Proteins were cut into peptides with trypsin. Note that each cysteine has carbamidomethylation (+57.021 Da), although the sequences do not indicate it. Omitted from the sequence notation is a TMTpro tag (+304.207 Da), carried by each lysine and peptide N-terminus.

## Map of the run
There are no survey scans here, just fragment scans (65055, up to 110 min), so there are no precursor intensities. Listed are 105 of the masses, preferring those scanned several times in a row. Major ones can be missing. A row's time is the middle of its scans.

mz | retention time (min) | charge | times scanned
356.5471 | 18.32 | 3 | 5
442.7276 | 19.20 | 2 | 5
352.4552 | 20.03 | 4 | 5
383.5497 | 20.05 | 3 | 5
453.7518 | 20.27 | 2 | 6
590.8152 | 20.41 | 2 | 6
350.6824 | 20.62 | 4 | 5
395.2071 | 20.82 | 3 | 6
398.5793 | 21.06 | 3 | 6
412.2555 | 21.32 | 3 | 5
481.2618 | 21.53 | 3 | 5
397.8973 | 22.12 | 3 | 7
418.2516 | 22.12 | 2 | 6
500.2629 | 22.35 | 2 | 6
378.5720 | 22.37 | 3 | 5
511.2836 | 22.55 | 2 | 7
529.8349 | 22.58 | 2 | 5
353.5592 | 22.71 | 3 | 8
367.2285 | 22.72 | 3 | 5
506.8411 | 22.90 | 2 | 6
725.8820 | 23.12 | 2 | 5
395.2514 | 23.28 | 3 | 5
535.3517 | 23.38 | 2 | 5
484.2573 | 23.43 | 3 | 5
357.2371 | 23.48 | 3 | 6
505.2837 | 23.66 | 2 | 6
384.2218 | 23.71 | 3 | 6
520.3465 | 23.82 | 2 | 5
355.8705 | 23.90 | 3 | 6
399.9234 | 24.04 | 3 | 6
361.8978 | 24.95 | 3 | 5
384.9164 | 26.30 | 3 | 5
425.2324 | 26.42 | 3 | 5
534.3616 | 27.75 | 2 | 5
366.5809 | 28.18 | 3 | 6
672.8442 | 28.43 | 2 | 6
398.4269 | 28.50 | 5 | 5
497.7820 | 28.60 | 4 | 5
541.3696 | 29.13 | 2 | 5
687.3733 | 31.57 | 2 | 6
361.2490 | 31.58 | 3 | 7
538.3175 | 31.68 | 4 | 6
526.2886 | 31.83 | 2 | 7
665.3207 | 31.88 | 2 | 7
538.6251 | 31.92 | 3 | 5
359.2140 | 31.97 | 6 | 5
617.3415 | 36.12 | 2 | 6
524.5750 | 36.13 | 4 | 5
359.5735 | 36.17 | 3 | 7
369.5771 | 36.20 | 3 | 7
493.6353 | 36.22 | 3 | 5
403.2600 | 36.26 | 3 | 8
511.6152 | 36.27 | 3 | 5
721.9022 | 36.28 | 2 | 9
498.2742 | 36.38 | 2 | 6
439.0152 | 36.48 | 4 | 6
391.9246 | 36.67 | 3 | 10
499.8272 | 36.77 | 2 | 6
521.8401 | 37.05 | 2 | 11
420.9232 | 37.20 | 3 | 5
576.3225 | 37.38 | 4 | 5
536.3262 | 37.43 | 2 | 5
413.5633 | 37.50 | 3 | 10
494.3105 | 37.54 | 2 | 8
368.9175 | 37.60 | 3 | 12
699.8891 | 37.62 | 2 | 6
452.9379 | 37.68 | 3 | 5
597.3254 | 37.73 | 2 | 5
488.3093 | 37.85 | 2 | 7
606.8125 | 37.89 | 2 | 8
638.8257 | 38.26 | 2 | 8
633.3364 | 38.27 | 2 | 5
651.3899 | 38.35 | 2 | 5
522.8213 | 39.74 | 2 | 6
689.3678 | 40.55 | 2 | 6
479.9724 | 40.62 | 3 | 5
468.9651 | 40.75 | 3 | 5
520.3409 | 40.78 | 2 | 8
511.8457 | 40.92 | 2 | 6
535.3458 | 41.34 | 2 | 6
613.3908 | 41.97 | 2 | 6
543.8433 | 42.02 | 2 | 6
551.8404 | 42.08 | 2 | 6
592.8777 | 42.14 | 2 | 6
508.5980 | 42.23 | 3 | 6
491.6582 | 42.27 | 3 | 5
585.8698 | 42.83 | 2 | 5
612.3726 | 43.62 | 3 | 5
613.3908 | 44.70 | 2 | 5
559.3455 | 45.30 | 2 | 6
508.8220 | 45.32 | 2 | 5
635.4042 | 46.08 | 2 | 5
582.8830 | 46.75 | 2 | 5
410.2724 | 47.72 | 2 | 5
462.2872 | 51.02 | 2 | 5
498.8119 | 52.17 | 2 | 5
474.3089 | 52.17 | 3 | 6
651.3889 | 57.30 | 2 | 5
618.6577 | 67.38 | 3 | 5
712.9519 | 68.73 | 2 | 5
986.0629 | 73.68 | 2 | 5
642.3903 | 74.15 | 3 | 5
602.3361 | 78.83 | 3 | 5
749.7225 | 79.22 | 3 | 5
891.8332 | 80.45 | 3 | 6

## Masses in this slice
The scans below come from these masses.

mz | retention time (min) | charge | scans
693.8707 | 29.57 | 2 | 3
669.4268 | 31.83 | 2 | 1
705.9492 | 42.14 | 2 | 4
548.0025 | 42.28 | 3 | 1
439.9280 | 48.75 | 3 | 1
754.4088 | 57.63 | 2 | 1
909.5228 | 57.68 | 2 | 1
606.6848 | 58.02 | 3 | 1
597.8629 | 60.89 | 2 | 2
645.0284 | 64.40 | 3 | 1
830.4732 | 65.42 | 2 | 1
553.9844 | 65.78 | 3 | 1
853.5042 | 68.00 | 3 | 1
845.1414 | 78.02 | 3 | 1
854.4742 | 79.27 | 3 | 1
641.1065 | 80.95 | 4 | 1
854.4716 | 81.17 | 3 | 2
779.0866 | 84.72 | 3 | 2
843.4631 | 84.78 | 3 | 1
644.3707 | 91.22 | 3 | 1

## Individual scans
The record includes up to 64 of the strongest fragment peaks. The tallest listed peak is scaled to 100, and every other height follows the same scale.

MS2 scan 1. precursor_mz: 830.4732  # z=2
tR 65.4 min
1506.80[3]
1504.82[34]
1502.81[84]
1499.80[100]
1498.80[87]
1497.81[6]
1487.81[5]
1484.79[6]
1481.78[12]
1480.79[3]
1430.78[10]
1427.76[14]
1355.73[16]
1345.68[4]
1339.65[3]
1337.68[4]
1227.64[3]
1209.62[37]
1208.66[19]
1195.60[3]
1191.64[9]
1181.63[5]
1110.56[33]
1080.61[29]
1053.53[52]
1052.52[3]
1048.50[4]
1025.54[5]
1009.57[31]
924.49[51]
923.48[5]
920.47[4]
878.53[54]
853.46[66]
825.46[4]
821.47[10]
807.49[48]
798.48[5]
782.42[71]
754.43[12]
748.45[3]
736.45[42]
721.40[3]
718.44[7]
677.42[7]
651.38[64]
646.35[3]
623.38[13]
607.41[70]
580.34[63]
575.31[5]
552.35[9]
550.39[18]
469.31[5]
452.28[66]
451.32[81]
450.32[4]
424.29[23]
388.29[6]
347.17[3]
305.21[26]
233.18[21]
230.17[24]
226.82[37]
Peptide: FQAMAAEGVK, 99%
Labelled peaks: tag ion at 305.21, a1 at 424.29, y1 at 451.32, b1 at 452.28, y2 at 550.39, a2 at 552.35, b2 at 580.34, y3 at 607.41, a3 at 623.38, b3 at 651.38, y4-H2O at 718.44, y4 at 736.45, a4 at 754.43, b4 at 782.42, y5 at 807.49, parent-H2O++ at 821.47, a5 at 825.46, b5 at 853.46, y6 at 878.53, b6 at 924.49, y7 at 1009.57, a7 at 1025.54, b7 at 1053.53, y8 at 1080.61, b8 at 1110.56, a9 at 1181.63, y9 at 1208.66, b9 at 1209.62

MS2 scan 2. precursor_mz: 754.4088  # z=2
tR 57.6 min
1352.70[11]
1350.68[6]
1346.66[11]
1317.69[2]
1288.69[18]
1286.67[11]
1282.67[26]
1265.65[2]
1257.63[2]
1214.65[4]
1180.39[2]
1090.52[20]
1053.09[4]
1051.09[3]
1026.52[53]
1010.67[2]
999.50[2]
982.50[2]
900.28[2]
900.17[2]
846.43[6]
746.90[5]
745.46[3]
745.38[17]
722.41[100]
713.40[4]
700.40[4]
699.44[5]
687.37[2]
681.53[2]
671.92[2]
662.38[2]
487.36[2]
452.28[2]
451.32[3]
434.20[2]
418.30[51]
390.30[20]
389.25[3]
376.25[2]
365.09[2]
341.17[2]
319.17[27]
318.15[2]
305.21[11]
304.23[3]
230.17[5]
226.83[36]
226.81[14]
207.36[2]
Peptide: LPM[+15.9949]TPITDSGR, 98%
Labelled peaks: tag ion at 305.21, y3 at 319.17, a1 at 390.30, b1 at 418.30, y4 at 434.20, a2 at 487.36, b3 at 662.38, b4-CH4SO at 699.44, parent-CH4SO++ at 722.41, y7 at 745.38, y8 at 846.43, y10-CH4SO at 1026.52, y10 at 1090.52

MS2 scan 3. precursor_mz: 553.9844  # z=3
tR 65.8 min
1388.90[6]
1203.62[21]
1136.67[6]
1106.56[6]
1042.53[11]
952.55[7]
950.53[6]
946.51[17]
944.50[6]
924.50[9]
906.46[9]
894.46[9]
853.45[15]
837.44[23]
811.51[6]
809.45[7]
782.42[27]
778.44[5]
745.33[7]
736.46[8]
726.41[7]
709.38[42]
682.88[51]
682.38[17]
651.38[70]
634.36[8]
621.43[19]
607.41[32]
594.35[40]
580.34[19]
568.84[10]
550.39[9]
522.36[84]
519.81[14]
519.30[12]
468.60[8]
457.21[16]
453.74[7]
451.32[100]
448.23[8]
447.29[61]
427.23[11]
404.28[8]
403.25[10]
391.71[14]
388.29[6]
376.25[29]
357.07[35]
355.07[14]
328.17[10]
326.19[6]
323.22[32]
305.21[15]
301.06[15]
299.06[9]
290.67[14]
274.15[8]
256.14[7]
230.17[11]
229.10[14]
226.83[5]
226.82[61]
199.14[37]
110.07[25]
The same neutral mass as scan 1, at another charge and at about the same time. The peaks in common include scan 1's b3, b4, b5, b6, y1, y2, y3 and y4.
Peptide: FQAMAAEGVK, 99%
Labelled peaks: tag ion at 305.21, y1 at 451.32, y2 at 550.39, b2 at 580.34, y3 at 607.41, b3-NH3 at 634.36, b3 at 651.38, y4 at 736.46, b4 at 782.42, b5 at 853.45, b6 at 924.50

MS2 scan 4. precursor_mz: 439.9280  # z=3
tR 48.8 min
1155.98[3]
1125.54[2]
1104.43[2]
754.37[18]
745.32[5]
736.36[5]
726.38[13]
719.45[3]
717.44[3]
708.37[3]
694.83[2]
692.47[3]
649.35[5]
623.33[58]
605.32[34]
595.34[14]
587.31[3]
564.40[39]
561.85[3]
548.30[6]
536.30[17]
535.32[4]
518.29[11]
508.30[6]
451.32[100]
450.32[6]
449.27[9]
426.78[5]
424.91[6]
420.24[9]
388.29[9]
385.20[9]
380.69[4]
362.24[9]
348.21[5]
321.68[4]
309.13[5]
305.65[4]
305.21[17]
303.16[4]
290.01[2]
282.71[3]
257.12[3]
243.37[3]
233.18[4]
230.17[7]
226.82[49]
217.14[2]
Peptide: GSSSMLK, 99%
Labelled peaks: y2++ at 282.71, tag ion at 305.21, b1 at 362.24, b2 at 449.27, y1 at 451.32, a3 at 508.30, b3-H2O at 518.29, b3 at 536.30, y2 at 564.40, a4 at 595.34, b4-H2O at 605.32, b4 at 623.33, a5 at 726.38, b5-H2O at 736.36, b5 at 754.37

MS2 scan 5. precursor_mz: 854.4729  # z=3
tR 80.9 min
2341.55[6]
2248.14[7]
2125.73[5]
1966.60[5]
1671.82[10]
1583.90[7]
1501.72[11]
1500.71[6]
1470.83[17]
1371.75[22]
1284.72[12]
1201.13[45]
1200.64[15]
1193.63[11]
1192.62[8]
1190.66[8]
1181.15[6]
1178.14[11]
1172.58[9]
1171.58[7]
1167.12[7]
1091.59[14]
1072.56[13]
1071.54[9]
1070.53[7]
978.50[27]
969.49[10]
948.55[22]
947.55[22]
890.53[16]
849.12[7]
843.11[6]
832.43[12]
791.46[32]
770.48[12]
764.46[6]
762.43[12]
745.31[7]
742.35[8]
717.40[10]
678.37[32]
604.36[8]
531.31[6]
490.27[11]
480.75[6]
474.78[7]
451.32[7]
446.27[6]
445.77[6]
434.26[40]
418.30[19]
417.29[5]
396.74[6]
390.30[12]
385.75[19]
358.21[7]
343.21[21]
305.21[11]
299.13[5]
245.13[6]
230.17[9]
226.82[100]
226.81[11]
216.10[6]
Peptide: IS[+27.9949]ASASEIVSGTLQDYKR, 35%; or none of these, 65%
Labelled peaks: tag ion at 305.21, y3++ at 385.75, a1 at 390.30, b1 at 418.30, y4-H2O++ at 434.26, b3 at 604.36, b5 at 762.43, y3 at 770.48, b7 at 978.50, y17++ at 1072.56, b8 at 1091.59, b9 at 1190.66, y8 at 1284.72, y9 at 1371.75, y10 at 1470.83, y11 at 1583.90

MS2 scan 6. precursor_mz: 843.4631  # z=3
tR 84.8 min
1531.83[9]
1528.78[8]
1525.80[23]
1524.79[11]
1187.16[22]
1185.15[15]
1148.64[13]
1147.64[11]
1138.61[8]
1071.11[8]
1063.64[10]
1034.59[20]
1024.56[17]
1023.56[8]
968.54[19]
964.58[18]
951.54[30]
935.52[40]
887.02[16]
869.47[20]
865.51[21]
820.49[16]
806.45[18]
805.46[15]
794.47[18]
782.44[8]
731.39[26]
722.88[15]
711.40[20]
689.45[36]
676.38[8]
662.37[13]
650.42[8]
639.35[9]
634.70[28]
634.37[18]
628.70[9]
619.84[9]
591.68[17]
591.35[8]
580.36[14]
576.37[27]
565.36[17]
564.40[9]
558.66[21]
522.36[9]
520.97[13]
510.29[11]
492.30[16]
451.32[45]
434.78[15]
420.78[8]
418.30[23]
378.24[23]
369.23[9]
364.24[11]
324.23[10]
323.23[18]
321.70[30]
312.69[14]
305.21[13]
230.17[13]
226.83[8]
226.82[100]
Peptide: SLAIMDVNQNAVVSAMEK, 98%
Labelled peaks: tag ion at 305.21, y1 at 451.32, b3 at 576.37, y2 at 580.36, b4 at 689.45, y3 at 711.40, y4 at 782.44, b5 at 820.49, y5 at 869.47, b6 at 935.52, y6 at 968.54, b7 at 1034.59, b8 at 1148.64

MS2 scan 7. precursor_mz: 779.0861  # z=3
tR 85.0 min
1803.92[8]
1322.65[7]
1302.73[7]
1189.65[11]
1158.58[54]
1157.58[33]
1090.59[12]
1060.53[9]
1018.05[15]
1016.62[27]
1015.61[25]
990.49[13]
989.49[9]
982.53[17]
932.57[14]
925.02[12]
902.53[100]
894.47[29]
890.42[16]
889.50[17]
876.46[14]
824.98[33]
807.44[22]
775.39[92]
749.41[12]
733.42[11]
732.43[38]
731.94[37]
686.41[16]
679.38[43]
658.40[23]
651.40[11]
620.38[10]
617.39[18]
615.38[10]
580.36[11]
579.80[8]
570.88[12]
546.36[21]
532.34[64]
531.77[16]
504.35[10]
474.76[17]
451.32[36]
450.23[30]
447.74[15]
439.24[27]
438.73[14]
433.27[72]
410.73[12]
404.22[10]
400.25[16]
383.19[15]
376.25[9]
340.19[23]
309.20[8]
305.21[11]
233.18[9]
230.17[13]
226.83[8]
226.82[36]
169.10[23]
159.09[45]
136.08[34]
Peptide: QIAS[+27.9949]LGIYPAVDPLDSTSR, 85%; or none of these, 15%
Labelled peaks: imm. Y at 136.08, tag ion at 305.21, PAVD internal at 383.19, b1 at 433.27, y4 at 450.23, b2 at 546.36, b3 at 617.39, b4 at 732.43, y7 at 775.39, y8 at 890.42, b6 at 902.53, y9 at 989.49, b7 at 1015.61, b7 M+1 at 1016.62, y10 at 1060.53, y11 at 1157.58

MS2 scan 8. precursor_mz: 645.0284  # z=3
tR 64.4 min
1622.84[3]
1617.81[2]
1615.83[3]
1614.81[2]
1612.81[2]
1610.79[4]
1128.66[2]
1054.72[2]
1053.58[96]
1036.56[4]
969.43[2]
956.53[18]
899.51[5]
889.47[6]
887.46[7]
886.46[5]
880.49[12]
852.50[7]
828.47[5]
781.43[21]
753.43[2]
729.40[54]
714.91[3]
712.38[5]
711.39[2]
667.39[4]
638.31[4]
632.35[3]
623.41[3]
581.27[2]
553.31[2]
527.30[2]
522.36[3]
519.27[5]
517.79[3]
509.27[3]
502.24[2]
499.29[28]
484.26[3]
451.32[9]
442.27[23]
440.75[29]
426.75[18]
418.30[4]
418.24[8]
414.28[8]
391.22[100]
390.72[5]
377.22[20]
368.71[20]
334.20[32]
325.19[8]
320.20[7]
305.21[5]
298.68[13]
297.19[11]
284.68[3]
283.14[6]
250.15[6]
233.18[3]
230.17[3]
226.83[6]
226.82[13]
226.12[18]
Peptide: HGPANVPGAVPLWSAR, 99%
Labelled peaks: GPA internal at 226.12, b2++ at 250.15, PAN internal at 283.14, b3++ at 298.68, tag ion at 305.21, b4-H2O++ at 325.19, b4++ at 334.20, b5++ at 391.22, a1 at 414.28, b6++ at 440.75, b1 at 442.27, PLWS internal at 484.26, b2 at 499.29, y4-NH3 at 502.24, b8-NH3++ at 509.27, b8++ at 517.79, y4 at 519.27, y10++ at 527.30, b9++ at 553.31, y5 at 632.35, b4 at 667.39, y6-H2O at 711.39, y6-NH3 at 712.38, y6 at 729.40, a5 at 753.43, b5 at 781.43, y7 at 828.47, a6 at 852.50, b6 at 880.49, y8 at 899.51, y9 at 956.53, y10-NH3 at 1036.56, y10 at 1053.58

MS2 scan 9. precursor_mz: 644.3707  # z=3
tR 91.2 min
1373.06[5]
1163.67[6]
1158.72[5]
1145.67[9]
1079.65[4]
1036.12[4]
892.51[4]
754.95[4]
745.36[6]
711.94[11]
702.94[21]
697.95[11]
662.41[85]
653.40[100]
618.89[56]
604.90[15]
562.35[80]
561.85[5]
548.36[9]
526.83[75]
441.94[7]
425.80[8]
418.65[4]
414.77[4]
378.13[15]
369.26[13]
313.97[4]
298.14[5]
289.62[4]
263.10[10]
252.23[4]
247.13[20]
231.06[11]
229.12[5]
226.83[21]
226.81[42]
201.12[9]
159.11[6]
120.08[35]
Peptide: KLSDALSVFDDL, 99%
Labelled peaks: imm. F at 120.08, LS internal at 201.12, y2-H2O at 229.12, DD internal at 231.06, y2 at 247.13, FD internal at 263.10, b1++ at 369.26, FDD internal at 378.13, b2++ at 425.80, b4++ at 526.83, b5++ at 562.35, b6++ at 618.89, b7-H2O++ at 653.40, b7++ at 662.41, b8-H2O++ at 702.94, b8++ at 711.94

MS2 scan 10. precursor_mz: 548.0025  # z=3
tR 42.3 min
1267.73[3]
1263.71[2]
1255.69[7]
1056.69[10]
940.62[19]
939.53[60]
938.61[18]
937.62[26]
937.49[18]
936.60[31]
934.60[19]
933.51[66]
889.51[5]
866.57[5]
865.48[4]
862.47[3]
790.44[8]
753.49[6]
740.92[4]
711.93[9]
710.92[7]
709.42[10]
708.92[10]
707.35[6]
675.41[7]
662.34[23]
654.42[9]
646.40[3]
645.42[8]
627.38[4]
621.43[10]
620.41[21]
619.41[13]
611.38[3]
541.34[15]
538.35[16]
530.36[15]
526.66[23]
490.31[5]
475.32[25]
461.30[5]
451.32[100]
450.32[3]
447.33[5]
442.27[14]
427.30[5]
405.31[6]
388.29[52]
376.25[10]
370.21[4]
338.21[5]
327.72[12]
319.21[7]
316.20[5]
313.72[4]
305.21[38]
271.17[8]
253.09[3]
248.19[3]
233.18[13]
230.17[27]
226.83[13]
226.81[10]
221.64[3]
Peptide: HVLVVDHSK, 99%
Labelled peaks: b1++ at 221.64, b2++ at 271.17, tag ion at 305.21, b3++ at 327.72, y3++ at 338.21, b1 at 442.27, y1 at 451.32, y2 at 538.35, b2 at 541.34, b3 at 654.42, y3 at 675.41, b4 at 753.49, y4 at 790.44, y5 at 889.51

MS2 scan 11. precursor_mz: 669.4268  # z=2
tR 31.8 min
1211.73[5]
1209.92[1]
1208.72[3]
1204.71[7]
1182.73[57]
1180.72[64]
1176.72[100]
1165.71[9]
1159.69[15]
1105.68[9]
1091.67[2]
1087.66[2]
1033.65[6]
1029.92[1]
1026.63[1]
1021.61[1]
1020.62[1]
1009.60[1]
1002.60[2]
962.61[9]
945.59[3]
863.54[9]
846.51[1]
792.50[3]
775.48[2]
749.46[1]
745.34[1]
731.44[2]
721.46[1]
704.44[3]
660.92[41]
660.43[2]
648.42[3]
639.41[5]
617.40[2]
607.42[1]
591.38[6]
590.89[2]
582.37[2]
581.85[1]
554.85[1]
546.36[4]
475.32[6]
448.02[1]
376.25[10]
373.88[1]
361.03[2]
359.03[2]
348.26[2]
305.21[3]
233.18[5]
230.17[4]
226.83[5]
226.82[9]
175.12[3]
Peptide: AVAANKR, 99%
Labelled peaks: y1 at 175.12, tag ion at 305.21, a1 at 348.26, b1 at 376.25, b2 at 475.32, b3 at 546.36, b6++ at 582.37, y2 at 607.42, b4 at 617.40, parent-H2O++ at 660.43, parent-NH3++ at 660.92, y3-NH3 at 704.44, y3 at 721.46, b5 at 731.44, y4-NH3 at 775.48, y4 at 792.50, y5-NH3 at 846.51, y5 at 863.54, y6-NH3 at 945.59, y6 at 962.61

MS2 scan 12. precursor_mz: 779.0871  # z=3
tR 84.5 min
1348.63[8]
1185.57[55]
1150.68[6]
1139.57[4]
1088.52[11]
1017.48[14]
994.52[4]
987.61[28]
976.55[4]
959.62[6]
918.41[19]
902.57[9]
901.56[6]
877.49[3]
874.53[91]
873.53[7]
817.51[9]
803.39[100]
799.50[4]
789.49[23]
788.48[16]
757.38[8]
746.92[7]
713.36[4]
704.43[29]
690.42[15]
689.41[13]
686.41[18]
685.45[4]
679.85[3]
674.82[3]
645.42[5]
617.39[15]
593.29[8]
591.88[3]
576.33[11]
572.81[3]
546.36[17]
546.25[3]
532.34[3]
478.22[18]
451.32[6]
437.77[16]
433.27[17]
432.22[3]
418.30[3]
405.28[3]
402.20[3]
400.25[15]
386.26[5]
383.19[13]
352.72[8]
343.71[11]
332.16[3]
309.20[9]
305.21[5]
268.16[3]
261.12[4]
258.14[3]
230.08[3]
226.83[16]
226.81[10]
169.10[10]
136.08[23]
Peptide: QIASLGIYPAVDPLDS[+27.9949]TSR, 35%; or QIASLGIYPAVDPLDSTS[+27.9949]R, 30%; or QIASLGIYPAVDPLDST[+27.9949]SR, 20%
Labelled peaks for the first candidate: imm. Y at 136.08, PA internal at 169.10, SLG internal at 258.14, YP internal at 261.12, PAV internal at 268.16, tag ion at 305.21, YPA internal at 332.16, PAVD internal at 383.19, y7++ at 402.20, a1 at 405.28, b1 at 433.27, y4 at 478.22, b2 at 546.36, y11++ at 593.29, b3 at 617.39, y12++ at 674.82, b4-H2O at 686.41, b4 at 704.43, b5-H2O at 799.50, y7 at 803.39, b5 at 817.51, b6 at 874.53, y8 at 918.41, a7 at 959.62, b7 at 987.61, y9 at 1017.48, y10 at 1088.52, b8 at 1150.68, y11 at 1185.57, y12 at 1348.63

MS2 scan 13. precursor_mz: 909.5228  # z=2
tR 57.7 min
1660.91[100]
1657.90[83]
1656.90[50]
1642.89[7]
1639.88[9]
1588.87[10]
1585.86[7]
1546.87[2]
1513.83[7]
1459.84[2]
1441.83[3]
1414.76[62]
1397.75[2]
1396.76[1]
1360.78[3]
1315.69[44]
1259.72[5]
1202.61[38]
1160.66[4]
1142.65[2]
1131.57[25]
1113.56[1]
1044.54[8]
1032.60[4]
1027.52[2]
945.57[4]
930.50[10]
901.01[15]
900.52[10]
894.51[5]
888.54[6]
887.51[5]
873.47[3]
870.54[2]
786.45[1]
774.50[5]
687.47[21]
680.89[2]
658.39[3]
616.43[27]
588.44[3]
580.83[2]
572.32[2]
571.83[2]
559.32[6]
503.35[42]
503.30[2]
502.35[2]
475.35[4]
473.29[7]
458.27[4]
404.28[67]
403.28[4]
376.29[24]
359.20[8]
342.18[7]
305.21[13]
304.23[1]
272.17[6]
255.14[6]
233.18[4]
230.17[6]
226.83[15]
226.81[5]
Peptide: VVLASNGSQVTVSPR, 99%
Labelled peaks: y2-NH3 at 255.14, y2 at 272.17, tag ion at 305.21, y3-NH3 at 342.18, y3 at 359.20, a1 at 376.29, b1 at 404.28, y4 at 458.27, a2 at 475.35, b2 at 503.35, y5 at 559.32, a3 at 588.44, b3 at 616.43, y6 at 658.39, b4 at 687.47, b5 at 774.50, y7 at 786.45, b6-H2O at 870.54, y8 at 873.47, b6 at 888.54, parent-H2O++ at 900.52, parent-NH3++ at 901.01, y9 at 930.50, b7 at 945.57, y10-NH3 at 1027.52, b8 at 1032.60, y10 at 1044.54, y11-H2O at 1113.56, y11 at 1131.57, b9-H2O at 1142.65, b9 at 1160.66, y12 at 1202.61, b10 at 1259.72, y13 at 1315.69, b11 at 1360.78, y14-H2O at 1396.76, y14-NH3 at 1397.75, y14 at 1414.76, b12-H2O at 1441.83, b12 at 1459.84, b13 at 1546.87

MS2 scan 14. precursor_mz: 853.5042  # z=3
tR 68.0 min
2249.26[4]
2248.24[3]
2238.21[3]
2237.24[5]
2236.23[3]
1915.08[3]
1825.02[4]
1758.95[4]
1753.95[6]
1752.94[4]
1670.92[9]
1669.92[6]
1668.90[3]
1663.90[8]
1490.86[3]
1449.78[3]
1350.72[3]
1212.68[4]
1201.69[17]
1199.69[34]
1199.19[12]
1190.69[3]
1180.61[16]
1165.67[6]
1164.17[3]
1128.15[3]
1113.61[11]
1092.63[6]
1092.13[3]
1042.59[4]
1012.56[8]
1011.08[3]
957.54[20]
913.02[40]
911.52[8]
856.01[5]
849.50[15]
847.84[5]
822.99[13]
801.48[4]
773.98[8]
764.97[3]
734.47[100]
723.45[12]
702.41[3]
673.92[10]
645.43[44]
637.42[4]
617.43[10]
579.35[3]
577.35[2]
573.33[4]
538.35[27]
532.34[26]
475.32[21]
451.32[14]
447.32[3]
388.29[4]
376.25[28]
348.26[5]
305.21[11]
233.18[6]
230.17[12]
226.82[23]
Peptide: AVGLPGDKVTYDPVSK, 99%
Labelled peaks: tag ion at 305.21, a1 at 348.26, b1 at 376.25, a2 at 447.32, y1 at 451.32, b2 at 475.32, b3 at 532.34, y2 at 538.35, a4 at 617.43, y3 at 637.42, b4 at 645.43, b8++ at 673.92, PGDK internal at 702.41, b9++ at 723.45, y4 at 734.47, b10-H2O++ at 764.97, b10++ at 773.98, PGDKV internal at 801.48, y9++ at 822.99, y5 at 849.50, b12++ at 913.02, y12++ at 957.54, b14++ at 1011.08, y6 at 1012.56, y14++ at 1042.59, y15++ at 1092.13, y15++ M+1 at 1092.63, y7 at 1113.61, y8 at 1212.68, b12 at 1825.02

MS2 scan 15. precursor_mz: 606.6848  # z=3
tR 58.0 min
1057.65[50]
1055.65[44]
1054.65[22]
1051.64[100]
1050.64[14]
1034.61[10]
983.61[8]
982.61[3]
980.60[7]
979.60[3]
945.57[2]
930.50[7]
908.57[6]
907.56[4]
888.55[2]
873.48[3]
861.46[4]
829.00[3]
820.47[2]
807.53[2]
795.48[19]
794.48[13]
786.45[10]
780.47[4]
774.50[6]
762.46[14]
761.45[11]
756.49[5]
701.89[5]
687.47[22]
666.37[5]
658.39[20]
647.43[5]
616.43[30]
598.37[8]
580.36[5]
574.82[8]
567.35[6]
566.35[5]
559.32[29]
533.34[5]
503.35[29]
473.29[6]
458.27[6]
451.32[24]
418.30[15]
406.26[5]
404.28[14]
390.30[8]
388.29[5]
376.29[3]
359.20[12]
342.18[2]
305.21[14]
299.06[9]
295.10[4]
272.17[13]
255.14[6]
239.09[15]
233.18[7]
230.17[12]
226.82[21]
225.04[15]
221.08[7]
Same neutral mass as scan 13, in a different charge state and at about the same time. Recurring here: that scan's y2, y3, y4, y5, y6, y7, y8 and y9.
Peptide: VVLASNGSQVTVSPR, 99%
Labelled peaks: y2-NH3 at 255.14, y2 at 272.17, tag ion at 305.21, y3-NH3 at 342.18, y3 at 359.20, a1 at 376.29, b1 at 404.28, y4 at 458.27, b2 at 503.35, y5 at 559.32, b3 at 616.43, y6 at 658.39, b4 at 687.47, b5-H2O at 756.49, b5 at 774.50, y7 at 786.45, y8 at 873.48, b6 at 888.55, y9 at 930.50, b7 at 945.57

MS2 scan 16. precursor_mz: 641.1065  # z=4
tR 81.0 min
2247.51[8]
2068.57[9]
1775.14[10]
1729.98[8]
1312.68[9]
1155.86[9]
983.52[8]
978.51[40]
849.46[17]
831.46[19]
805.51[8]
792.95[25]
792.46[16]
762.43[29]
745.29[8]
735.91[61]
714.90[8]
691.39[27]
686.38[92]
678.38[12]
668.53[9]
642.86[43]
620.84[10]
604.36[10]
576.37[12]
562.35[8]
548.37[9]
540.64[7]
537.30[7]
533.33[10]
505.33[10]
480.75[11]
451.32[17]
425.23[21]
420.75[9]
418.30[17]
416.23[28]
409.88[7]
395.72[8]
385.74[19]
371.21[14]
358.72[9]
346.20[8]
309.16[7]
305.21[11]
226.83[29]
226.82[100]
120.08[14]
Peptide: unknown

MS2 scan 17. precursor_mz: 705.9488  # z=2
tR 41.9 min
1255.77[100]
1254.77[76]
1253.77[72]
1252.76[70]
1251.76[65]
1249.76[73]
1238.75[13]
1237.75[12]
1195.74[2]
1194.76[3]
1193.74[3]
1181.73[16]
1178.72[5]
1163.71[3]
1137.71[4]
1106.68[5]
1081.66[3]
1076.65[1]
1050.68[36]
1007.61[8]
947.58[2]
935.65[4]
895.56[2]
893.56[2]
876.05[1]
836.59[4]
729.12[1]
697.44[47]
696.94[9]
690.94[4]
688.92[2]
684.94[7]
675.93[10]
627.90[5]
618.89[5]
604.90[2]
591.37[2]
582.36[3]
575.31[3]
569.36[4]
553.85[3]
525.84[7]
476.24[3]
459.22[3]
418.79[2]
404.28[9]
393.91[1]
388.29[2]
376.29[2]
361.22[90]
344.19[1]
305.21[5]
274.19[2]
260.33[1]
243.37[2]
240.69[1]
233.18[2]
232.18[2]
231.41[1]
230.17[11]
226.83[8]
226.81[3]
Peptide: VKVDSVR, 99%
Labelled peaks: y2 at 274.19, tag ion at 305.21, y3-NH3 at 344.19, y3 at 361.22, a1 at 376.29, b1 at 404.28, y4-NH3 at 459.22, y4 at 476.24, b4++ at 525.84, b5++ at 569.36, y5 at 575.31, b6++ at 618.89, parent-H2O++ at 696.94, parent-NH3++ at 697.44, b2 at 836.59, b3 at 935.65, y6 at 1007.61, b4 at 1050.68, b5 at 1137.71

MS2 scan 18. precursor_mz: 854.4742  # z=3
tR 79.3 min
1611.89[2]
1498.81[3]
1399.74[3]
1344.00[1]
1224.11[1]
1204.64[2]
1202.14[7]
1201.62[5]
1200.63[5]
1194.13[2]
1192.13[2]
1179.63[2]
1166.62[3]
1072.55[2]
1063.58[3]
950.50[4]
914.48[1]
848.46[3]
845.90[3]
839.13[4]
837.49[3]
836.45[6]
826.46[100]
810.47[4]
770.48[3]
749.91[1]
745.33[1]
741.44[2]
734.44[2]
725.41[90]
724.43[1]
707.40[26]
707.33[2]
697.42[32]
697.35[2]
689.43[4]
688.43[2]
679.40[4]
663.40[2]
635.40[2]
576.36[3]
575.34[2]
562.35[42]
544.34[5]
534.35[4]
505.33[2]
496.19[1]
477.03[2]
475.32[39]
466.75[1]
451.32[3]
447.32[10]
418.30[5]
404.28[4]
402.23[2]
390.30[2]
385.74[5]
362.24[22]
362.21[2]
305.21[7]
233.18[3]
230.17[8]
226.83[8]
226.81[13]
Peptide: ISASASEIVS[+27.9949]GTLQDYKR, 20%; or ISASASEIVSGT[+27.9949]LQDYKR, 15%; or none of these, 65%
Labelled peaks for the first candidate: tag ion at 305.21, y3++ at 385.74, a1 at 390.30, b1 at 418.30, b2 at 505.33, b3 at 576.36, a4 at 635.40, b4 at 663.40, b5 at 734.44, y10++ at 749.91, y3 at 770.48, parent-H2O+++ at 848.46, y13++ at 914.48, b7 at 950.50, b8 at 1063.58, y17++ at 1072.55, y9 at 1399.74, y10 at 1498.81, y11 at 1611.89

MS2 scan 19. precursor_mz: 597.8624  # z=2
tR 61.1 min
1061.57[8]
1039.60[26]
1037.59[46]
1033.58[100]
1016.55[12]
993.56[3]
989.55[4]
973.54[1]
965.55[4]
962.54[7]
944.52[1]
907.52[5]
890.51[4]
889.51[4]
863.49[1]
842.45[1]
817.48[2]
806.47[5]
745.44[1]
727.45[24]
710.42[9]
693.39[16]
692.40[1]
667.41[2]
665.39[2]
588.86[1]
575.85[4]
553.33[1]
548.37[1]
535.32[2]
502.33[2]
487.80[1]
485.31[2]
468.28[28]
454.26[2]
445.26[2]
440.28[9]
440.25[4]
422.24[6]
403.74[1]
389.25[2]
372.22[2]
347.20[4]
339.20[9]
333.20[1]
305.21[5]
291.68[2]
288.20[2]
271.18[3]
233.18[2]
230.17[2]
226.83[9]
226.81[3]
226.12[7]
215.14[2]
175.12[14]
Peptide: YPQLTIR, 99%
Labelled peaks: y1 at 175.12, y2-NH3 at 271.18, y2 at 288.20, tag ion at 305.21, PQL internal at 339.20, y3-NH3 at 372.22, y3 at 389.25, PQLT internal at 440.25, a1 at 440.28, b1 at 468.28, y4-NH3 at 485.31, y4 at 502.33, PQLTI internal at 553.33, parent-H2O++ at 588.86, a3 at 665.39, b3 at 693.39, y6-NH3 at 710.42, y6 at 727.45, b4 at 806.47, b5-H2O at 889.51, b5-H2O M+1 at 890.51, b5 at 907.52

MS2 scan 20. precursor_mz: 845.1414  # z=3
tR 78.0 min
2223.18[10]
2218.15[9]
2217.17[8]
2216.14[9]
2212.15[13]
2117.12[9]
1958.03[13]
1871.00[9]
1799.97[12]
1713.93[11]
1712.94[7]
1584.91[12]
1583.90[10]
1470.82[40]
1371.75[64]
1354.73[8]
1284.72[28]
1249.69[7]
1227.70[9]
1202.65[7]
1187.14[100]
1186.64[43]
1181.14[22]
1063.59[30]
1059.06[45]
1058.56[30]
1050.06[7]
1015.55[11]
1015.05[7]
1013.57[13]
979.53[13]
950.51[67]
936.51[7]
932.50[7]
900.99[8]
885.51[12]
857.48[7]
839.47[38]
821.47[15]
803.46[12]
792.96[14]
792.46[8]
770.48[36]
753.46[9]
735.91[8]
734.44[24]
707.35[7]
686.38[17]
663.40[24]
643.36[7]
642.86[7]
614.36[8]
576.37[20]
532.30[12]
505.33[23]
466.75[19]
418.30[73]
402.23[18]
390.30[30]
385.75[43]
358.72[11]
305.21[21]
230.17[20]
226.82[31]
Peptide: ISASASEIVSGTLQDYKR, 99%
Labelled peaks: tag ion at 305.21, y3++ at 385.75, a1 at 390.30, b1 at 418.30, b2 at 505.33, b3 at 576.37, y8++ at 642.86, y8++ M+1 at 643.36, b4 at 663.40, y9++ at 686.38, b5 at 734.44, y10++ at 735.91, y3-NH3 at 753.46, y3 at 770.48, y11++ at 792.46, y11++ M+1 at 792.96, b6-H2O at 803.46, b6 at 821.47, parent-NH3+++ at 839.47, y4 at 885.51, b7-H2O at 932.50, b7 at 950.51, y15++ at 979.53, y5 at 1013.57, y16++ at 1015.05, y16++ M+1 at 1015.55, y17-NH3++ at 1050.06, y17++ at 1058.56, y17++ M+1 at 1059.06, b8 at 1063.59, y7 at 1227.70, b10 at 1249.69, y8 at 1284.72, y9-NH3 at 1354.73, y9 at 1371.75, y10 at 1470.82, y11 at 1583.90, y11 M+1 at 1584.91, y12 at 1712.94, y12 M+1 at 1713.93, y13 at 1799.97, y14 at 1871.00, y15 at 1958.03

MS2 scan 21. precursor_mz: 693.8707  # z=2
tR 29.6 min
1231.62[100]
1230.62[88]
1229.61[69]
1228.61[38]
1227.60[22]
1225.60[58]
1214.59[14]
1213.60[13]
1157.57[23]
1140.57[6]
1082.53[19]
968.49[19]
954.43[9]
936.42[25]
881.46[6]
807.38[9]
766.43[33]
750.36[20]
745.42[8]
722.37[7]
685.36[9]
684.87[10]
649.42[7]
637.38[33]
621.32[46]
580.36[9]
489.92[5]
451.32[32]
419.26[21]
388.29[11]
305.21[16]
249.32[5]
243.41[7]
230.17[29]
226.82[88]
Peptide: NSDEGEK, 99%
Labelled peaks: tag ion at 305.21, b1 at 419.26, y1 at 451.32, y2 at 580.36, b3 at 621.32, y3 at 637.38, parent-H2O++ at 684.87, parent-NH3++ at 685.36, a4 at 722.37, b4 at 750.36, y4 at 766.43, b5 at 807.38, y5 at 881.46, b6 at 936.42, y6 at 968.49

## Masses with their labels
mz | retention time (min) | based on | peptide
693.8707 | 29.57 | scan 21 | NSDEGEK
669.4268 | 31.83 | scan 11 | AVAANKR
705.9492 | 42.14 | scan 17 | VKVDSVR
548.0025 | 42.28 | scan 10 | HVLVVDHSK
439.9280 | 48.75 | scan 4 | GSSSMLK
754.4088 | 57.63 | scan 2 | LPM[+15.9949]TPITDSGR
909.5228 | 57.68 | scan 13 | VVLASNGSQVTVSPR
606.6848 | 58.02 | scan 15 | VVLASNGSQVTVSPR
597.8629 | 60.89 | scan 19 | YPQLTIR
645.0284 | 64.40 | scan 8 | HGPANVPGAVPLWSAR
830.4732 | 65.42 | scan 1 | FQAMAAEGVK
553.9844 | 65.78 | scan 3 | FQAMAAEGVK
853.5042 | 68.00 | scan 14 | AVGLPGDKVTYDPVSK
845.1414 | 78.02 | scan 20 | ISASASEIVSGTLQDYKR
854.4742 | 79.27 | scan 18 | ISASASEIVS[+27.9949]GTLQDYKR (only a guess)
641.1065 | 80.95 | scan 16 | not assigned
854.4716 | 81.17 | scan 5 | IS[+27.9949]ASASEIVSGTLQDYKR (only a guess)
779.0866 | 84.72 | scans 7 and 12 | QIAS[+27.9949]LGIYPAVDPLDSTSR
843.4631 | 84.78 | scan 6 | SLAIMDVNQNAVVSAMEK
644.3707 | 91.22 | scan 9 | KLSDALSVFDDL